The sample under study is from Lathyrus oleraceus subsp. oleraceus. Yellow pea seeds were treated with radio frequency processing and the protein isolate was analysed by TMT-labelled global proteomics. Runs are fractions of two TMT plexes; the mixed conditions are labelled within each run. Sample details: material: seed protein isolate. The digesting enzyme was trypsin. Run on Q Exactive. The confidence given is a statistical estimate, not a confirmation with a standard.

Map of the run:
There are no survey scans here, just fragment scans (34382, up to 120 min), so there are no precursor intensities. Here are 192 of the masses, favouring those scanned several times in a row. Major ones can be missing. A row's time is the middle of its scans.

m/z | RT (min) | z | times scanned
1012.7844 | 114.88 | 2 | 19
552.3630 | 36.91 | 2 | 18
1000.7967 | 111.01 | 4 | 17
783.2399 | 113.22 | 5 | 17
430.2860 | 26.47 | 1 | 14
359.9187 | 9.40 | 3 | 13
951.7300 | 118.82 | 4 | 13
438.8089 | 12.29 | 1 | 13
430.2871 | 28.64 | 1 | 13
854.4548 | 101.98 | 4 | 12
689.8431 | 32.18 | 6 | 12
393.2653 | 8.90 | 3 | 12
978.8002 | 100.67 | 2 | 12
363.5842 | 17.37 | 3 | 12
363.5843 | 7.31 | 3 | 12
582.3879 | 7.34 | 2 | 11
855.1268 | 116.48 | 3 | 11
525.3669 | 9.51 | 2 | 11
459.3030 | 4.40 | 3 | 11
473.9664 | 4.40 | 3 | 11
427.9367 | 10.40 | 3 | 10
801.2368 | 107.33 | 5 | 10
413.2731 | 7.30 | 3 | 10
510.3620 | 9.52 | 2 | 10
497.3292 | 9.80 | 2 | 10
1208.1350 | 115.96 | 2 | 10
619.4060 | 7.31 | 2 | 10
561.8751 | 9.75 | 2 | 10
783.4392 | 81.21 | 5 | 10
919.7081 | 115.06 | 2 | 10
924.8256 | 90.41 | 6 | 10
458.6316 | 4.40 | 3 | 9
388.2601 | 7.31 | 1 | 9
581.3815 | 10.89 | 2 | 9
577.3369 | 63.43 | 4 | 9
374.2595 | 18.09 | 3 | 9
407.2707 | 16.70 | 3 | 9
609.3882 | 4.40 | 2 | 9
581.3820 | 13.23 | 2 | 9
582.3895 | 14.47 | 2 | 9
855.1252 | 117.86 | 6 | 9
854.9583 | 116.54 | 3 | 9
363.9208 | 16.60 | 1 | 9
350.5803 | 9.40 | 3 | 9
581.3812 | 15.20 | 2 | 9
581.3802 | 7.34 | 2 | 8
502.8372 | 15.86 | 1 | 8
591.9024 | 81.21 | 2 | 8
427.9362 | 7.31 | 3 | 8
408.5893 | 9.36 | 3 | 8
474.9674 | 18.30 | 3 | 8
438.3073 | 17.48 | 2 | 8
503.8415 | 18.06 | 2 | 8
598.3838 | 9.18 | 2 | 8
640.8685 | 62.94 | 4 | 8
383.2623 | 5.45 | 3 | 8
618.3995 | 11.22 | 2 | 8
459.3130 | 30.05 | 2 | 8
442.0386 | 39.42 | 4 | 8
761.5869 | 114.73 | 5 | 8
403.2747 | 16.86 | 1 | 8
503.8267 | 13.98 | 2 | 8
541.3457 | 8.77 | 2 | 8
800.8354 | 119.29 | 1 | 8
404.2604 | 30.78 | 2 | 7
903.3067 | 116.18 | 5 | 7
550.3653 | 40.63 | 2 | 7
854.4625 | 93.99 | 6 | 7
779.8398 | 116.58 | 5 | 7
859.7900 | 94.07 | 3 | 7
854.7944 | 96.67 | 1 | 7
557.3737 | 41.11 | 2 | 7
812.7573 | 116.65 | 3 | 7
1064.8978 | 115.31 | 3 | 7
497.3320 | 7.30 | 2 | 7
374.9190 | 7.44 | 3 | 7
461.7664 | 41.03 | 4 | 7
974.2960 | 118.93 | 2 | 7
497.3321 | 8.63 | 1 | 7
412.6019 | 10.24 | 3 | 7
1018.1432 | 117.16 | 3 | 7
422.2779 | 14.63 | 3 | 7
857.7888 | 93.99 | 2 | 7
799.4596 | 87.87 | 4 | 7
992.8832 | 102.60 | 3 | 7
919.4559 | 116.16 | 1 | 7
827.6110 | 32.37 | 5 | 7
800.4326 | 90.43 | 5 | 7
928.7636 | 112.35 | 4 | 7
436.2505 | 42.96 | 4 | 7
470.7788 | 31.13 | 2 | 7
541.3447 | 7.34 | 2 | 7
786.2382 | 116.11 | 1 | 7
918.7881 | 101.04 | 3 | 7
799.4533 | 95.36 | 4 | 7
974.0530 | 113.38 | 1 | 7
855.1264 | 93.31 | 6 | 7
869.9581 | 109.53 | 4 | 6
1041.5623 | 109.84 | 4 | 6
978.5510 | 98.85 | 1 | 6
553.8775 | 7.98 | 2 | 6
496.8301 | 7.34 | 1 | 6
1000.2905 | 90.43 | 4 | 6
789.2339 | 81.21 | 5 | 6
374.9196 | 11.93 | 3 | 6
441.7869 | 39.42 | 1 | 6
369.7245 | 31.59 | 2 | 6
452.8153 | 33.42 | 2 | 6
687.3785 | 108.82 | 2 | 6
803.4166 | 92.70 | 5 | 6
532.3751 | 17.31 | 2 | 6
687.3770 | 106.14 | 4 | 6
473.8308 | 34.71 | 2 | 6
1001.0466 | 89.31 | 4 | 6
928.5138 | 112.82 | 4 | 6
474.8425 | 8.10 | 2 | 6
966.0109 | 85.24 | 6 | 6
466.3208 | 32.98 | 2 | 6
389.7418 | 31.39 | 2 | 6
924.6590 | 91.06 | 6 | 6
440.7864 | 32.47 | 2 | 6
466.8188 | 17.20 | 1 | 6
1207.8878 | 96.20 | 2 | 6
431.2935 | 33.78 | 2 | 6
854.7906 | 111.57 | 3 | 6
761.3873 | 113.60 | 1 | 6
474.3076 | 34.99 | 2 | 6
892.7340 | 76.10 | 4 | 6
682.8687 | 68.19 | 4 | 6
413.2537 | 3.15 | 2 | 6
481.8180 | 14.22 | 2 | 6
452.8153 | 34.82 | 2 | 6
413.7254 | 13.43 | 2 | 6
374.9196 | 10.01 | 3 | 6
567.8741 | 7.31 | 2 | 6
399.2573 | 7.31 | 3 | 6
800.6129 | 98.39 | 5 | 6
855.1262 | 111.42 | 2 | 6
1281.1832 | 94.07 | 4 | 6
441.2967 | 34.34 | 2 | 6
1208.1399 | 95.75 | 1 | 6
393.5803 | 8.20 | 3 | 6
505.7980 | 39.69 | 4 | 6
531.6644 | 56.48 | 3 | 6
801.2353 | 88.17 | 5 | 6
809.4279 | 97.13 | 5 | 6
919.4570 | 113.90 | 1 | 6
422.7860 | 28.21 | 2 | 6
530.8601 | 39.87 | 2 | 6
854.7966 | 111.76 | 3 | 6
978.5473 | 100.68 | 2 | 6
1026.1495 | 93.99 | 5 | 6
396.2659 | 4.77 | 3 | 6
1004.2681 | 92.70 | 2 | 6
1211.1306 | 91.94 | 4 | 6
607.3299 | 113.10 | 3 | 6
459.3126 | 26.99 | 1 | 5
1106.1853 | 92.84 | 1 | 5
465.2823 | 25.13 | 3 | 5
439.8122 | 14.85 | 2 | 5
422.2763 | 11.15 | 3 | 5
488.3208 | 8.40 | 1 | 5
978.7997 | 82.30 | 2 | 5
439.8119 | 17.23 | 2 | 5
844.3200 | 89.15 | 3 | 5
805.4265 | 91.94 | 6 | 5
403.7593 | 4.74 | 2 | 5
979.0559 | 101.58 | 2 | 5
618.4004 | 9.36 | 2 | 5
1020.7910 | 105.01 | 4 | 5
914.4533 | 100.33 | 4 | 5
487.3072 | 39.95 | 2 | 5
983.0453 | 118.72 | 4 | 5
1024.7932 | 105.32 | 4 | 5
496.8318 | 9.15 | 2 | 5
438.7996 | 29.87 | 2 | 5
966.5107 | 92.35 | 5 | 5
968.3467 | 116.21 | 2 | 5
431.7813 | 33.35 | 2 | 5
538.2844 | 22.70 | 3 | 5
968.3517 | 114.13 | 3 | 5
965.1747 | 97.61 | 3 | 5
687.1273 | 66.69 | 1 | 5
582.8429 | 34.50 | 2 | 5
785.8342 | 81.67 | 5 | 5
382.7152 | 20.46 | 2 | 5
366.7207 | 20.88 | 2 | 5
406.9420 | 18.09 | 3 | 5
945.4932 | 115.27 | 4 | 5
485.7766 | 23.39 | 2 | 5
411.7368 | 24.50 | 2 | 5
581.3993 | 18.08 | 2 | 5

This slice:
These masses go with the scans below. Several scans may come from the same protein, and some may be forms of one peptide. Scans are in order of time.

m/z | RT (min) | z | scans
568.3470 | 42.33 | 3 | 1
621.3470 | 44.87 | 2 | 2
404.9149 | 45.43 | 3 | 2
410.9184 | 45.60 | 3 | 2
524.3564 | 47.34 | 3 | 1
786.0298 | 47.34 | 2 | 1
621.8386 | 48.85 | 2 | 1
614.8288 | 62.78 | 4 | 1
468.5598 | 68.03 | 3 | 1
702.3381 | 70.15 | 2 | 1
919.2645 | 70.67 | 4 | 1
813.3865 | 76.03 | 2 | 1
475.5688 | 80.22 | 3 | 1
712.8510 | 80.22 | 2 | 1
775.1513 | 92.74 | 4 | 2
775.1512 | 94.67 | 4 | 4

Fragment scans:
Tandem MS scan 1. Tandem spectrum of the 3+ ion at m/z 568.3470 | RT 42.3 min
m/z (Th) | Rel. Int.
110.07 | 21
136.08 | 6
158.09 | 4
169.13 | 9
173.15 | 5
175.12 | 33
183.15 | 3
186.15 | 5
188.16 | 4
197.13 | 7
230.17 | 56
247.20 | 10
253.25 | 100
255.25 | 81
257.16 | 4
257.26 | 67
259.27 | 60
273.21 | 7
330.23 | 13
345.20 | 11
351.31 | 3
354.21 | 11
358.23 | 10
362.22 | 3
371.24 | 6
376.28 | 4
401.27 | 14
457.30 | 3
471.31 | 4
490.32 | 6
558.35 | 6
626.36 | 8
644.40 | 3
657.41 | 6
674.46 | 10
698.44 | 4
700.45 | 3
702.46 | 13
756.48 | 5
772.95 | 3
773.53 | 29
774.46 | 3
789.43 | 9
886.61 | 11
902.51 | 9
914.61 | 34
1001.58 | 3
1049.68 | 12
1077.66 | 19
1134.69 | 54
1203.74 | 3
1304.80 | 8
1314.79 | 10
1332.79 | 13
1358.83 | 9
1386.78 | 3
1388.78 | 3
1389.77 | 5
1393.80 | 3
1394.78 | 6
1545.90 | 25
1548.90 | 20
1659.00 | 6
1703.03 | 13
Candidate sequences:
#1 (tmt)-DK(tmt)VLYGPTPVR	firm, 99%
Protein: Albumin-2 (P08688)
Fragment assignments:
whole tag: 230.17
b6: 1134.69
b4: 914.61
y1: 175.12
a3: 773.53
b5: 1077.66
b3++: 401.27
b8: 1332.79
b2: 702.46
precursor: 1703.03
a5: 1049.68
a4: 886.61
b1: 345.20
y3-NH3: 354.21
a2: 674.46
b8-H2O: 1314.79
y7: 789.43
y8: 902.51
y10: 1358.83
y6: 626.36
a8: 1304.80
imm(Y): 136.08
y3: 371.24
y1-NH3: 158.09
y2-NH3: 257.16
y9: 1001.58

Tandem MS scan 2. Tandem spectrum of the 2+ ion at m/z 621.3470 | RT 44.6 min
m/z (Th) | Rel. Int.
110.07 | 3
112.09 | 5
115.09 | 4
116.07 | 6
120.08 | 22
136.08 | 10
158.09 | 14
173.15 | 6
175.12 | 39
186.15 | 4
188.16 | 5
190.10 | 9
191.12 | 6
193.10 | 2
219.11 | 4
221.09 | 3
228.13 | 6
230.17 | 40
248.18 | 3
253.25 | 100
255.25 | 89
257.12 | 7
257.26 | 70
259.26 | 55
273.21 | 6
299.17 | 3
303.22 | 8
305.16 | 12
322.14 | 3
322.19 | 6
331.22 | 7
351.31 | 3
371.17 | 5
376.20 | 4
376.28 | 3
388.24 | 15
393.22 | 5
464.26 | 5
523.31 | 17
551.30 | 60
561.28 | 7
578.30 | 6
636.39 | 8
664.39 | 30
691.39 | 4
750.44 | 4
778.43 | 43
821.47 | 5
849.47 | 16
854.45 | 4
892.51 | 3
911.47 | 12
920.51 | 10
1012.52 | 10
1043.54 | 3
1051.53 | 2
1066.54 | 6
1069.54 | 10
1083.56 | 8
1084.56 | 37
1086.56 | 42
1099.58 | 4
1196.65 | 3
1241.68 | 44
Candidate sequences:
#1 (tmt)-TGYINAAFR	firm, 99%
Protein: Albumin-2 (P08688)
Fragment assignments:
b3: 551.30
precursor: 1241.68
b5: 778.43
whole tag: 230.17
y1: 175.12
b4: 664.39
imm(F): 120.08
a3: 523.31
b6: 849.47
b2: 388.24
y1-NH3: 158.09
y8: 911.47
y2-NH3: 305.16
b7: 920.51
imm(Y): 136.08
a1: 303.22
a4: 636.39
y5-NH3: 561.28
b1: 331.22
NAA internal: 257.12
y2: 322.19
y5: 578.30
y3: 393.22
imm(R-NH3): 112.09
y4: 464.26
a6: 821.47
y6: 691.39
a5: 750.44
y7: 854.45
y3-NH3: 376.20
INA internal: 299.17
a7: 892.51

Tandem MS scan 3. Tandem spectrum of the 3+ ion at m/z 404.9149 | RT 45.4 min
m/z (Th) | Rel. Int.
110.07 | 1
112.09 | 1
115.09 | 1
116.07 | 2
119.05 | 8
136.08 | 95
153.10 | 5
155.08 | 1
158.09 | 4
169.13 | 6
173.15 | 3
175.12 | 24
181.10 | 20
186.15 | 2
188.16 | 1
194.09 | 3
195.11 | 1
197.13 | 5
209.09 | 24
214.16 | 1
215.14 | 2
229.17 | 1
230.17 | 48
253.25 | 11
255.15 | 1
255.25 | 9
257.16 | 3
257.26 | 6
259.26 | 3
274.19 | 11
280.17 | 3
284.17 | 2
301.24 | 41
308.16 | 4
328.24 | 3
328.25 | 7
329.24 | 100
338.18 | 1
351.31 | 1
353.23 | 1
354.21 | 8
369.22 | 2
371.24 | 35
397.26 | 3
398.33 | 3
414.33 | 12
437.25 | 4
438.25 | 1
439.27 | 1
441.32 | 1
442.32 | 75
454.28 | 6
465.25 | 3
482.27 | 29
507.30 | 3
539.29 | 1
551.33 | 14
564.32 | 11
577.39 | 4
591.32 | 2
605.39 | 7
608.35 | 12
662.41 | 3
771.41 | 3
Candidate sequences:
#1 (tmt)-VLYGPT(-h2o)PVR	good, 90%
Protein: Albumin-2 (P08688)
Fragment assignments:
b1: 329.24
imm(Y): 136.08
b2: 442.32
whole tag: 230.17
a1: 301.24
y3: 371.24
y1: 175.12
PT(-h2o) internal: 181.10
y5: 551.33
a2: 414.33
y6: 608.35
y2: 274.19
y3-NH3: 354.21
b3: 605.39
PV-CO internal: 169.13
y4: 454.28
PV internal: 197.13
PT(-h2o)-CO internal: 153.10
y4-NH3: 437.25
a3: 577.39
y1-NH3: 158.09
y7: 771.41
b4: 662.41
T(-h2o)PV internal: 280.17
y2-NH3: 257.16
y6-NH3: 591.32
y3-H2O: 353.23
imm(R-NH3): 112.09
GP internal: 155.08

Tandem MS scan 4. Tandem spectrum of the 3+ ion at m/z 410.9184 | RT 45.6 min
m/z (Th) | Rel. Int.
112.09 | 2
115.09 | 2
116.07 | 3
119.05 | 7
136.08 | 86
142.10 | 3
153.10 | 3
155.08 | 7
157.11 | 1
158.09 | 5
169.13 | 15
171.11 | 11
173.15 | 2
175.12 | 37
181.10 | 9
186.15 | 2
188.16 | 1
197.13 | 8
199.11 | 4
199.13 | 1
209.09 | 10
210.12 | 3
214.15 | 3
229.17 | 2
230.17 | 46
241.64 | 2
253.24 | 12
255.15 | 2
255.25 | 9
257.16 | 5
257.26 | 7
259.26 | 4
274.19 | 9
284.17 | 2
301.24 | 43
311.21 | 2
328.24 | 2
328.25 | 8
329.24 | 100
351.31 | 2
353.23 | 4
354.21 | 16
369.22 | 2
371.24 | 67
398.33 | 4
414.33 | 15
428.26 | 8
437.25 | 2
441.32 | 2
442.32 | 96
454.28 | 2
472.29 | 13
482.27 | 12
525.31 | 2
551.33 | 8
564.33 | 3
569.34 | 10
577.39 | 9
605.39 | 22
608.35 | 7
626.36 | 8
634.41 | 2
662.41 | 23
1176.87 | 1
Relative to scan 3, the neutral mass is about 18.01 Da heavier. Recurring here: that scan's b1, b2, b3, b4, y1, y2 and y3. Shifted by that mass: that scan's y4 to 472.29, y5 to 569.34, y6 to 626.36.
Candidate sequences:
#1 (tmt)-VLYGPTPVR	firm, 99%
Protein: Albumin-2 (P08688)
Fragment assignments:
b1: 329.24
b2: 442.32
imm(Y): 136.08
y3: 371.24
whole tag: 230.17
a1: 301.24
y1: 175.12
b4: 662.41
b3: 605.39
y3-NH3: 354.21
PV-CO internal: 169.13
a2: 414.33
y4: 472.29
PT-CO internal: 171.11
y5: 569.34
a3: 577.39
y2: 274.19
PT-H2O internal: 181.10
y6: 626.36
PV internal: 197.13
y5-H2O: 551.33
GP internal: 155.08
y6-H2O: 608.35
y2-NH3: 257.16
y1-NH3: 158.09
y3-H2O: 353.23
PT internal: 199.11
y4-H2O: 454.28
a4: 634.41
imm(R-NH3): 112.09
y1-H2O: 157.11

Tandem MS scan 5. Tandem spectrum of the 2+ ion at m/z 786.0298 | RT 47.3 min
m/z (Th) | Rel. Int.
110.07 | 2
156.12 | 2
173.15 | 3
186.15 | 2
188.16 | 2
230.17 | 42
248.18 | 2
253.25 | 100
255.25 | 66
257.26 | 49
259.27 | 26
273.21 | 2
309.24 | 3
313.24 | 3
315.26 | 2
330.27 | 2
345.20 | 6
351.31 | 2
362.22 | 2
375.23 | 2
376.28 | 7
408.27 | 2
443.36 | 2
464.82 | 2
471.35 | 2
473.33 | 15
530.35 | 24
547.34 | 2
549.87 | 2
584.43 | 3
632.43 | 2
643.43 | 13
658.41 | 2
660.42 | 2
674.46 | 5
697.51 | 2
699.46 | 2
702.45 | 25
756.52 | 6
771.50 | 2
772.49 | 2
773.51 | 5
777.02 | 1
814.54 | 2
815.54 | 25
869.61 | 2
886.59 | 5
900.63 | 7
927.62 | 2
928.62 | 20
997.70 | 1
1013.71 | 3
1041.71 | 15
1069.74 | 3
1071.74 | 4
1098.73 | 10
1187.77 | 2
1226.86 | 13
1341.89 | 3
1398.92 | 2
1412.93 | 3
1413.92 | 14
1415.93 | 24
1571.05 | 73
Candidate sequences:
#1 (tmt)-DK(tmt)IILGPK(tmt)	firm, 99%
Protein: Albumin-2 (P08688)
Fragment assignments:
precursor: 1571.05
whole tag: 230.17
b3: 815.54
b2: 702.45
y3: 530.35
b4: 928.62
b5: 1041.71
y2: 473.33
y7: 1226.86
y4: 643.43
b6: 1098.73
y1: 376.28
a4: 900.63
b1: 345.20
y5: 756.52
a2: 674.46
K(tmt)II internal: 584.43
a5: 1013.71
b4++: 464.82
K(tmt)IIL internal: 697.51
b6++: 549.87
precursor-H2O++: 777.02

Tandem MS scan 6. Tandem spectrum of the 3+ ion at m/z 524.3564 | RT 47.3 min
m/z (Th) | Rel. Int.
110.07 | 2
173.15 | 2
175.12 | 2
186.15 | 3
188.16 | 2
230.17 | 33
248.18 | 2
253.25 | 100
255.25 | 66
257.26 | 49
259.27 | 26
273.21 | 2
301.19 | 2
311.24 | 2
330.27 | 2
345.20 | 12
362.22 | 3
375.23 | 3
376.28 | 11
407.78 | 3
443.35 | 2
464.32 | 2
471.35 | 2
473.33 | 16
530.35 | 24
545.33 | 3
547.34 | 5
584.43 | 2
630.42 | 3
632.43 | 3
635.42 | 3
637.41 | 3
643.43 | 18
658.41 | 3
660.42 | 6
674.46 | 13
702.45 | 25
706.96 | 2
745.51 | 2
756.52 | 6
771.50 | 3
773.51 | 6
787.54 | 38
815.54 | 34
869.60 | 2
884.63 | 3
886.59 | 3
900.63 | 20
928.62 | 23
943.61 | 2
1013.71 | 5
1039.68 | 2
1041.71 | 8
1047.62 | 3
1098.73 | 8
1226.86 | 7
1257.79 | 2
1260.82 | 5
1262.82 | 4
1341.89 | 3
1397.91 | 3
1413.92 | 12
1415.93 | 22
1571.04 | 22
The same neutral mass as scan 5, in a different charge state and at about the same time. Recurring here: scan 5's b5, b6, y1, y2, y3, y4, y5 and y7.
Candidate sequences:
#1 (tmt)-DK(tmt)IILGPK(tmt)	firm, 99%
Protein: Albumin-2 (P08688)
Fragment assignments:
a3: 787.54
b3: 815.54
whole tag: 230.17
b2: 702.45
y3: 530.35
b4: 928.62
precursor: 1571.04
a4: 900.63
y4: 643.43
y2: 473.33
a2: 674.46
b1: 345.20
y1: 376.28
b6: 1098.73
b5: 1041.71
y7: 1226.86
y5: 756.52
a5: 1013.71
y6: 869.60
K(tmt)II internal: 584.43

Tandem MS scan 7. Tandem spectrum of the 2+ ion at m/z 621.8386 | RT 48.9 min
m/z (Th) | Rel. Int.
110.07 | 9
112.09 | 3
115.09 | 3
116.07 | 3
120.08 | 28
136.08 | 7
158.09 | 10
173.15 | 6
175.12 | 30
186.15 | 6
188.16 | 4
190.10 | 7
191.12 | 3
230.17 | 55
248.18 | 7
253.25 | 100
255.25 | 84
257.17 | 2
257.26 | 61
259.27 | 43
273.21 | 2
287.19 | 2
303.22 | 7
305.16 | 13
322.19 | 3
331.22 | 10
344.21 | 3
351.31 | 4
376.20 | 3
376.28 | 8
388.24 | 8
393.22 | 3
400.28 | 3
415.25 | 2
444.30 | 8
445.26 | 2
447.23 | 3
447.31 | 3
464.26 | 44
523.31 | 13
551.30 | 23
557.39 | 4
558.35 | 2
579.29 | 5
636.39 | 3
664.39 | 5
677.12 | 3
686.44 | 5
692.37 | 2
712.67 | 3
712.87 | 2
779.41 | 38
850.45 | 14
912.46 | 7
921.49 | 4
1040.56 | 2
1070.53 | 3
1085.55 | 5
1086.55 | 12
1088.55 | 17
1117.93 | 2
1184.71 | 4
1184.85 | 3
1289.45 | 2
Relative to scan 2, the neutral mass is about 0.98 Da heavier. Recurring here: that scan's b1, b2, b3, b4, y1, y2, y3 and y4. Moved by the same mass: scan 2's b5 to 779.41, b6 to 850.45, b7 to 921.49, y5 to 579.29, y6 to 692.37.
Candidate sequences:
#1 (tmt)-TGYIN(deam)AAFR	firm, 99%
Protein: Albumin-2 (P08688)
Fragment assignments:
whole tag: 230.17
y4: 464.26
b5: 779.41
y1: 175.12
imm(F): 120.08
b3: 551.30
b6: 850.45
a3: 523.31
y2-NH3: 305.16
b1: 331.22
y1-NH3: 158.09
b2: 388.24
imm(Y): 136.08
y8: 912.46
a1: 303.22
b4: 664.39
y5: 579.29
b7: 921.49
imm(R-NH3): 112.09
a4: 636.39
y2: 322.19
y4-NH3: 447.23
y3: 393.22
y3-NH3: 376.20
y6: 692.37

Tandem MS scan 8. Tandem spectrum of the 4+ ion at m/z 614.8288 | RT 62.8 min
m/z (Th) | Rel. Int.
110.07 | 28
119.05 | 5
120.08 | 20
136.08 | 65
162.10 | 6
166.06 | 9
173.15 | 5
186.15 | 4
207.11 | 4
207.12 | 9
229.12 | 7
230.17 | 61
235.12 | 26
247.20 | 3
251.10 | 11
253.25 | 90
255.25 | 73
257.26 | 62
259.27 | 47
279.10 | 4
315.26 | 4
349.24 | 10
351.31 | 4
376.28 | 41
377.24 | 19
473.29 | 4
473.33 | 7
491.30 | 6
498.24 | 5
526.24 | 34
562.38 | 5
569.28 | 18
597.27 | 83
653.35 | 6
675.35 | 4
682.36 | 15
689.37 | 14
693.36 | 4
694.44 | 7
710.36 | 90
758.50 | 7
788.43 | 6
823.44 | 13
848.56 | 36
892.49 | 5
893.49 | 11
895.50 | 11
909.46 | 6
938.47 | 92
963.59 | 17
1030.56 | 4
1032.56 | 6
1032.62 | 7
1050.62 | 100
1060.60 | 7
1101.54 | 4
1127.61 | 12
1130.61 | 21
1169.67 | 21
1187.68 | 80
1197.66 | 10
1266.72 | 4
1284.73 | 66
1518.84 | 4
Candidate sequences:
#1 [+229.1629]-FC[+45.9877]ALIDYAPHSN[+0.9840]K[+229.1629]DK[+229.1629]	good, 90%
Protein: Albumin-2 (P08688)
Fragment assignments:
y5: 1050.62
b6: 938.47
b4: 710.36
b3: 597.27
y6: 1187.68
y7: 1284.73
imm(Y): 136.08
whole tag: 230.17
y1: 376.28
y3: 848.56
b2: 526.24
imm(H): 110.07
PH internal: 235.12
y6-H2O: 1169.67
imm(F): 120.08
b1: 377.24
a3: 569.28
y4: 963.59
a4: 682.36
b5: 823.44
DY-CO internal: 251.10
a1: 349.24
PH-CO internal: 207.12
y5-H2O: 1032.62
ID internal: 229.12
y2: 491.30
PHSN[+0.9840]K[+229.1629]D internal: 909.46
a2: 498.24
y9: 1518.84
y7-H2O: 1266.72
SN[+0.9840]K[+229.1629]D internal: 675.35
y2-H2O: 473.29
b7: 1101.54
DY internal: 279.10

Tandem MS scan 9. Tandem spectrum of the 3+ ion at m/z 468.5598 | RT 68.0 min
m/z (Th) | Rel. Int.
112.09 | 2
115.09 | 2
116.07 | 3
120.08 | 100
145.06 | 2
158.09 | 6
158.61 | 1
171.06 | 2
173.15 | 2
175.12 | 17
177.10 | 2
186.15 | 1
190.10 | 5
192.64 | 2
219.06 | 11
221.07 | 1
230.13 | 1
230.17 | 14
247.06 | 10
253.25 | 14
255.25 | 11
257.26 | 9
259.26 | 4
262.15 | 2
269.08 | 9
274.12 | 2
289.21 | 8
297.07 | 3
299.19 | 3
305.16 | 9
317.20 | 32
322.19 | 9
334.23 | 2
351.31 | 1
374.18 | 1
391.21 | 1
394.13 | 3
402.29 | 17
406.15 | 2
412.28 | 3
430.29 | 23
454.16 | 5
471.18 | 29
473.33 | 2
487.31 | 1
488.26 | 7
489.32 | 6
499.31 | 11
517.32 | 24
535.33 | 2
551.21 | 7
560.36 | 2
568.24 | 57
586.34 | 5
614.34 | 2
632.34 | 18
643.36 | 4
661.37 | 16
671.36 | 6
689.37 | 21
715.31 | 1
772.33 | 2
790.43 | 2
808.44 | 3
Candidate sequences:
#1 [+229.1629]-SISN[+0.9840]GFPC[+45.9877]FR	good, 90%
Protein: a variant or close relative of Albumin-2 (P08688)
Fragment assignments:
imm(F): 120.08
y4: 568.24
b1: 317.20
y3: 471.18
b3: 517.32
b2: 430.29
b5: 689.37
b4: 632.34
y1: 175.12
a2: 402.29
a5: 661.37
whole tag: 230.17
b3-H2O: 499.31
PC[+45.9877]-CO internal: 219.06
PC[+45.9877] internal: 247.06
y2: 322.19
C[+45.9877]F-CO internal: 269.08
y2-NH3: 305.16
a1: 289.21
y4-NH3: 551.21
y1-NH3: 158.09
b5-H2O: 671.36
a3: 489.32
y3-NH3: 454.16
C[+45.9877]F internal: 297.07
b2-H2O: 412.28
FPC[+45.9877] internal: 394.13
b4-H2O: 614.34
y6: 772.33
imm(R-NH3): 112.09
y5: 715.31

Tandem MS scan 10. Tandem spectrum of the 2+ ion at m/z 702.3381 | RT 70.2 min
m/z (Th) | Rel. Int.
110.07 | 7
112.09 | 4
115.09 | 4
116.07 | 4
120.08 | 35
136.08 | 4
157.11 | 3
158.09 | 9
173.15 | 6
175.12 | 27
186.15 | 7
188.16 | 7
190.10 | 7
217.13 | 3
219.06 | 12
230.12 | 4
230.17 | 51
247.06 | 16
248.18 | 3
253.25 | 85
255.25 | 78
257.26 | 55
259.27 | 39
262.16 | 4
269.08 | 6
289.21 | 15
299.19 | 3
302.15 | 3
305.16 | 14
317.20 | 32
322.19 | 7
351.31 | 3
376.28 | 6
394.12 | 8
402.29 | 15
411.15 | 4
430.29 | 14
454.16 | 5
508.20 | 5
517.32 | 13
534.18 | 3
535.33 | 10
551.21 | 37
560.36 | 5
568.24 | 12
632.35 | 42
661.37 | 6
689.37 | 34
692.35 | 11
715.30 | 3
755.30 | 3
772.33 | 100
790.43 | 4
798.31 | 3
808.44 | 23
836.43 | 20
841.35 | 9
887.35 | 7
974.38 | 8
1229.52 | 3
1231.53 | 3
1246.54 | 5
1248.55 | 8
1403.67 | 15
Same neutral mass as scan 9, in a different charge state, but 2 min later. The peaks in common include scan 9's b3, b4, b5, y1, y2, y4, y5 and y6.
Candidate sequences:
#1 [+229.1629]-SISN[+0.9840]GFPC[+45.9877]FR	good, 90%
Protein: a variant or close relative of Albumin-2 (P08688)
Fragment assignments:
y6: 772.33
whole tag: 230.17
b4: 632.35
y4-NH3: 551.21
imm(F): 120.08
b5: 689.37
b1: 317.20
y1: 175.12
a6: 808.44
b6: 836.43
PC[+45.9877] internal: 247.06
a2: 402.29
precursor: 1403.67
a1: 289.21
b2: 430.29
y2-NH3: 305.16
b3: 517.32
y4: 568.24
PC[+45.9877]-CO internal: 219.06
y1-NH3: 158.09
FPC[+45.9877] internal: 394.12
y8: 974.38
y2: 322.19
y7: 887.35
a5: 661.37
y3-NH3: 454.16
imm(R-NH3): 112.09
y6-NH3: 755.30
y1-H2O: 157.11
y5: 715.30
GFP internal: 302.15

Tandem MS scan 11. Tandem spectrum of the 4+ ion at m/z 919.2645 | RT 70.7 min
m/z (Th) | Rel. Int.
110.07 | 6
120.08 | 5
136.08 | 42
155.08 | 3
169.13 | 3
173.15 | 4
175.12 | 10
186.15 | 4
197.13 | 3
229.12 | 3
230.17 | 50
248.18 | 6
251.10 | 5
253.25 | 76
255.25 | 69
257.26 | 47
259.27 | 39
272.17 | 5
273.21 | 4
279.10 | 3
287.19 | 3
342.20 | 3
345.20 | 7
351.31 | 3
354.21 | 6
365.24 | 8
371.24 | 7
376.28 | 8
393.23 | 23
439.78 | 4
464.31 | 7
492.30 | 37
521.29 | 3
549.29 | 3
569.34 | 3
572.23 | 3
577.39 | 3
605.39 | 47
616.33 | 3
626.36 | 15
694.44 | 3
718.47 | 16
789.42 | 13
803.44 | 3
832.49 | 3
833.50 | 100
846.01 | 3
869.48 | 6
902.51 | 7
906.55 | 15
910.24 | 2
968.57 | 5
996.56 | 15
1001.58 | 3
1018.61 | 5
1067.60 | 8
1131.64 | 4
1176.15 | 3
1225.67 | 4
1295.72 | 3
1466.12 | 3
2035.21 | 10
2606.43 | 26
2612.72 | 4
Candidate sequences:
#1 (tmt)-YVLLDYAPGTSNDK(tmt)VLYGPTPVRDGFK(tmt) with an M+1 precursor	good, 90%
Protein: Albumin-2 (P08688)
Fragment assignments:
b5: 833.50
whole tag: 230.17
b3: 605.39
imm(Y): 136.08
b2: 492.30
y20: 2606.43
b1: 393.23
b4: 718.47
b6: 996.56
y14: 2035.21
b7: 1067.60
a1: 365.24
y1: 376.28
a2: 464.31
y20+++: 869.48
a6: 968.57
DY-CO internal: 251.10
imm(F): 120.08
y8-NH3: 1131.64
LD internal: 229.12
y17++: 1176.15
PV-CO internal: 169.13
LLD internal: 342.20
PV internal: 197.13
a3: 577.39
PG internal: 155.08
PGTSND internal: 572.23
DY internal: 279.10

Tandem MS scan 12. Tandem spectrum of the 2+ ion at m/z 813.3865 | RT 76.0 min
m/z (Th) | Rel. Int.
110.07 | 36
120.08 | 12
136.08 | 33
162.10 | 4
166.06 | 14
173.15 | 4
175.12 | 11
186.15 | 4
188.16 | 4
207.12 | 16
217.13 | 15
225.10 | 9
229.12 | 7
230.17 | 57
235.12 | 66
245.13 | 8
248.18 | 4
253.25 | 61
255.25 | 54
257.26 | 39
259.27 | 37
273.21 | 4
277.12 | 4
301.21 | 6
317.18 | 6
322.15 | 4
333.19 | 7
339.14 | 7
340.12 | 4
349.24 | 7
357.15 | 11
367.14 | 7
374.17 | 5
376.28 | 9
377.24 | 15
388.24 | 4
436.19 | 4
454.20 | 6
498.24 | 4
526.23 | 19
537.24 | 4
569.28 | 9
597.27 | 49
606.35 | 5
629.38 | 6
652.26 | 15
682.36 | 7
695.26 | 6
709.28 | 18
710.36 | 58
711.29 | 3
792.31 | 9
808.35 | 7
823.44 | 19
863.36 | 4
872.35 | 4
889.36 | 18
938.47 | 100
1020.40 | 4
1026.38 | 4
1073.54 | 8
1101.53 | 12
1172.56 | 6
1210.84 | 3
Compared with scan 8, the neutral mass is about 830.53 Da lighter. The peaks in common include that scan's b1, b2, b3, b4, b5, b6 and b7. Shifted by that mass: that scan's y6 to 357.15 (y3 here), y7 to 454.20 (y4 here).
Candidate sequences:
#1 [+229.1629]-FC[+45.9877]ALIDYAPHSN	good, 90%
Protein: Albumin-2 (P08688)
Fragment assignments:
b6: 938.47
PH internal: 235.12
b4: 710.36
whole tag: 230.17
b3: 597.27
imm(H): 110.07
imm(Y): 136.08
b5: 823.44
b2: 526.23
PH-CO internal: 207.12
b1: 377.24
imm(F): 120.08
b7: 1101.53
y3: 357.15
HS internal: 225.10
a3: 569.28
a7: 1073.54
y3-H2O: 339.14
a4: 682.36
a1: 349.24
ID internal: 229.12
b8: 1172.56
y4: 454.20
y4-H2O: 436.19
a2: 498.24
PHS internal: 322.15
y3-NH3: 340.12

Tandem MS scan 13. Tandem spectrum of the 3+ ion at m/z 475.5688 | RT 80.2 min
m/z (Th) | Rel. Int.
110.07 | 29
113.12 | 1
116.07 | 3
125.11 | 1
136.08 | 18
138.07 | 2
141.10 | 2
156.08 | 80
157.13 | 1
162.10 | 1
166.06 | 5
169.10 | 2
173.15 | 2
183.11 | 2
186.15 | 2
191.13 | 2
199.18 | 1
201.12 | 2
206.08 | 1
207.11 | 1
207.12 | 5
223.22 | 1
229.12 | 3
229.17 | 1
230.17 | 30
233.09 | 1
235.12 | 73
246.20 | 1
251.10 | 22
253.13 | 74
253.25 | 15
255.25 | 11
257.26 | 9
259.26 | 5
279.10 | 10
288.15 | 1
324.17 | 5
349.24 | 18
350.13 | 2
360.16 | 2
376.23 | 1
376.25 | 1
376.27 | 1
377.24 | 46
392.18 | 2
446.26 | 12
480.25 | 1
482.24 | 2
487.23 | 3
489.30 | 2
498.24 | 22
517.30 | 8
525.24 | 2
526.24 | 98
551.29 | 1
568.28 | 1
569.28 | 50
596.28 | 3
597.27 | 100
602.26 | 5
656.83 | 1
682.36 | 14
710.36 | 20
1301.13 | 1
Compared with scan 12, the neutral mass is about 201.07 Da lighter. Recurring here: that scan's b1, b2, b3 and b4. Shifted by that mass: that scan's y3 to 156.08 (y1 here), y4 to 253.13 (y2 here).
Candidate sequences:
#1 [+229.1629]-FC[+45.9877]ALIDYAPH	good, 90%
Protein: Albumin-2 (P08688)
Fragment assignments:
b3: 597.27
b2: 526.24
y1: 156.08
y2: 253.13
y2-H2O: 235.12
a3: 569.28
b1: 377.24
whole tag: 230.17
imm(H): 110.07
a2: 498.24
DY-CO internal: 251.10
b4: 710.36
a1: 349.24
imm(Y): 136.08
a4: 682.36
DY internal: 279.10
y3: 324.17
y5: 602.26
ID internal: 229.12
y4: 487.23
DYA internal: 350.13
AP internal: 169.10
ID-CO internal: 201.12
y1-H2O: 138.07
AP-CO internal: 141.10
IDY internal: 392.18

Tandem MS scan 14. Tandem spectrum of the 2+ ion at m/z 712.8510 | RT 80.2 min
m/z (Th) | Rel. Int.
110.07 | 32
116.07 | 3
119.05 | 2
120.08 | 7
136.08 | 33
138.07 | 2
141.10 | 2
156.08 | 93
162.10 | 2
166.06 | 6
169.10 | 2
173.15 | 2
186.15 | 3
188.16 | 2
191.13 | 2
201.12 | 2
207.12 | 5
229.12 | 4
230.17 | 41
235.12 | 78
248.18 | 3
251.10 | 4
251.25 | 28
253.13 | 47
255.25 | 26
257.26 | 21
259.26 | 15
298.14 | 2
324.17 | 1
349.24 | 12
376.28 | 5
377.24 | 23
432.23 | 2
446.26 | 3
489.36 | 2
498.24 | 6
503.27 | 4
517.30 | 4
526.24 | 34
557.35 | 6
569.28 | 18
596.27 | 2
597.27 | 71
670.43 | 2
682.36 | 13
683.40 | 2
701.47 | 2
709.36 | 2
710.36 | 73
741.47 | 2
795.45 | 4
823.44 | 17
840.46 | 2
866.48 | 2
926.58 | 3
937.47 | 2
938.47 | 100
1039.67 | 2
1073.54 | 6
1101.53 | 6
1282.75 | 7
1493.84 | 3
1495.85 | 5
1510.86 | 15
Same neutral mass as scan 13, in a different charge state and at about the same time. Shared peaks include scan 13's b1, b2, b3, b4, y1, y2 and y3.
Candidate sequences:
#1 [+229.1629]-FC[+45.9877]ALIDYAPH	good, 90%
Protein: Albumin-2 (P08688)
Fragment assignments:
b6: 938.47
y1: 156.08
y2-H2O: 235.12
b4: 710.36
b3: 597.27
y2: 253.13
whole tag: 230.17
b2: 526.24
imm(Y): 136.08
imm(H): 110.07
b1: 377.24
a3: 569.28
b5: 823.44
a4: 682.36
a1: 349.24
imm(F): 120.08
a2: 498.24
b7: 1101.53
a7: 1073.54
ID internal: 229.12
a5: 795.45
AP internal: 169.10
AP-CO internal: 141.10
y1-H2O: 138.07
ID-CO internal: 201.12
y3: 324.17

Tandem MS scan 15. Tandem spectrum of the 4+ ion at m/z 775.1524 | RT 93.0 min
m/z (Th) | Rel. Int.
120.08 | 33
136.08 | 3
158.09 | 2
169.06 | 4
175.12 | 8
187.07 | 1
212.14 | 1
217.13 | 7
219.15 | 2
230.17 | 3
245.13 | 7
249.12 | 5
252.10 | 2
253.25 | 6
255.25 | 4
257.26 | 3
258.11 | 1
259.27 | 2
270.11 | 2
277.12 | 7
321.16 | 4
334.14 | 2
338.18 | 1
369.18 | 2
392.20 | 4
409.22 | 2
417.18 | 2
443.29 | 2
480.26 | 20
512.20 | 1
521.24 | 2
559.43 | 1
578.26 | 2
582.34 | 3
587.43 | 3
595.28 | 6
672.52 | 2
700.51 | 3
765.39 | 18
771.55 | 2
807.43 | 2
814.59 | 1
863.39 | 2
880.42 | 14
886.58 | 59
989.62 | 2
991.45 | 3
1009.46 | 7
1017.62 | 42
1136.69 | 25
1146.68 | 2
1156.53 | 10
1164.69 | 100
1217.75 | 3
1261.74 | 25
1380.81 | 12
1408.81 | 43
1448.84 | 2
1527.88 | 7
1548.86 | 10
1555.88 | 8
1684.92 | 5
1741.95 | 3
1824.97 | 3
Candidate sequences:
#1 (tmt)-K(tmt)IADMFPFFEGTVFEN(deam)GIDAAYR	firm, 99%
Protein: Albumin-2 (P08688)
Fragment assignments:
b6: 1164.69
b4: 886.58
b8: 1408.81
b5: 1017.62
imm(F): 120.08
b7: 1261.74
a6: 1136.69
y4: 480.26
y7: 765.39
y8: 880.42
a8: 1380.81
y10: 1156.53
b9: 1555.88
y1: 175.12
y9: 1009.46
FP-CO internal: 217.13
a9: 1527.88
FE internal: 277.12
FP internal: 245.13
y5: 595.28
FE-CO internal: 249.12
b10: 1684.92
y3-NH3: 392.20
y2-NH3: 321.16
b12-H2O: 1824.97
imm(Y): 136.08
b1: 587.43
b2: 700.51
y9-H2O: 991.45
b11: 1741.95
whole tag: 230.17
b6-H2O: 1146.68
y8-NH3: 863.39
b3: 771.55
a5: 989.62
y3: 409.22
PFFE internal: 521.24
y1-NH3: 158.09
FEG internal: 334.14
a2: 672.52
y5-NH3: 578.26
y2: 338.18
AD internal: 187.07
a1: 559.43
DAA internal: 258.11

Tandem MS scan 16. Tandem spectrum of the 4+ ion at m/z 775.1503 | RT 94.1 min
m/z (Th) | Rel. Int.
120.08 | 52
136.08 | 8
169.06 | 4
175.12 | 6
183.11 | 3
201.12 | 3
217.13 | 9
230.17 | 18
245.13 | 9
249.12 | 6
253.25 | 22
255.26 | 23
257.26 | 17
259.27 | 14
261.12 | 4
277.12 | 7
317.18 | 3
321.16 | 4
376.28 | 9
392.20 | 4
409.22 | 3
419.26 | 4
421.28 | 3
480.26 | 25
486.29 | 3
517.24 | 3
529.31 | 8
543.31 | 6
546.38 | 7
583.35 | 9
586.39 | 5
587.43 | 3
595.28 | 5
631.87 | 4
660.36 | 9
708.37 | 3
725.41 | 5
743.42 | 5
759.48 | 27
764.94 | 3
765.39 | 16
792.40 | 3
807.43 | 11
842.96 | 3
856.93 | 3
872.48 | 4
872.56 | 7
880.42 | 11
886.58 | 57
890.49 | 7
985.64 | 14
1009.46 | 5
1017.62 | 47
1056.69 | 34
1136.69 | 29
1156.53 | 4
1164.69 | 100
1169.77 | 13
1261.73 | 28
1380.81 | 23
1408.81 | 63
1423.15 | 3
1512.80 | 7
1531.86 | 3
Same precursor as scan 15. Shared peaks include scan 15's y1, y3, y4, y5, y7, y8, y9 and y10.
Candidate sequences:
#1 (tmt)-K(tmt)IADMFPFFEGTVFEN(deam)GIDAAYR	firm, 99%
Protein: Albumin-2 (P08688)
Fragment assignments:
b6: 1164.69
b8: 1408.81
b4: 886.58
imm(F): 120.08
b5: 1017.62
a6: 1136.69
b7: 1261.73
y4: 480.26
a8: 1380.81
whole tag: 230.17
y7: 765.39
y8: 880.42
FP-CO internal: 217.13
FP internal: 245.13
imm(Y): 136.08
FE internal: 277.12
FE-CO internal: 249.12
y1: 175.12
y5: 595.28
y9: 1009.46
y3-NH3: 392.20
y10: 1156.53
y2-NH3: 321.16
b10++: 842.96
TV-H2O internal: 183.11
b1: 587.43
y6: 708.37
y3: 409.22
TV internal: 201.12

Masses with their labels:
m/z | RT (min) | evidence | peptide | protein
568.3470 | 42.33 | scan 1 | (tmt)-DK(tmt)VLYGPTPVR | Albumin-2 (P08688)
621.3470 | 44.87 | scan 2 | (tmt)-TGYINAAFR | Albumin-2 (P08688)
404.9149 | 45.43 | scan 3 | (tmt)-VLYGPT(-h2o)PVR | Albumin-2 (P08688)
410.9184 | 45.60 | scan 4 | (tmt)-VLYGPTPVR | Albumin-2 (P08688)
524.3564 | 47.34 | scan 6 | (tmt)-DK(tmt)IILGPK(tmt) | Albumin-2 (P08688)
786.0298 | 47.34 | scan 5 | (tmt)-DK(tmt)IILGPK(tmt) | Albumin-2 (P08688)
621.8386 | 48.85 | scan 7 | (tmt)-TGYIN(deam)AAFR | Albumin-2 (P08688)
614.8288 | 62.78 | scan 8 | [+229.1629]-FC[+45.9877]ALIDYAPHSN[+0.9840]K[+229.1629]DK[+229.1629] | Albumin-2 (P08688)
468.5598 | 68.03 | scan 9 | [+229.1629]-SISN[+0.9840]GFPC[+45.9877]FR | a variant or close relative of Albumin-2 (P08688)
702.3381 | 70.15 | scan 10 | [+229.1629]-SISN[+0.9840]GFPC[+45.9877]FR | a variant or close relative of Albumin-2 (P08688)
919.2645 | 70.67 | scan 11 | (tmt)-YVLLDYAPGTSNDK(tmt)VLYGPTPVRDGFK(tmt) with an M+1 precursor | Albumin-2 (P08688)
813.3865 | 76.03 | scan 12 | [+229.1629]-FC[+45.9877]ALIDYAPHSN | Albumin-2 (P08688)
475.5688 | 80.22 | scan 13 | [+229.1629]-FC[+45.9877]ALIDYAPH | Albumin-2 (P08688)
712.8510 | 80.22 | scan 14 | [+229.1629]-FC[+45.9877]ALIDYAPH | Albumin-2 (P08688)
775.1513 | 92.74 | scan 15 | (tmt)-K(tmt)IADMFPFFEGTVFEN(deam)GIDAAYR | Albumin-2 (P08688)
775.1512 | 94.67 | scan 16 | (tmt)-K(tmt)IADMFPFFEGTVFEN(deam)GIDAAYR | Albumin-2 (P08688)

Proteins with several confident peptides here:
- Scans 1, 2, 3, 4, 5, 6, 7, 8, 9, 10, 11, 12, 13, 14, 15 and 16: 10 peptides of Albumin-2 (P08688) or of its close relatives.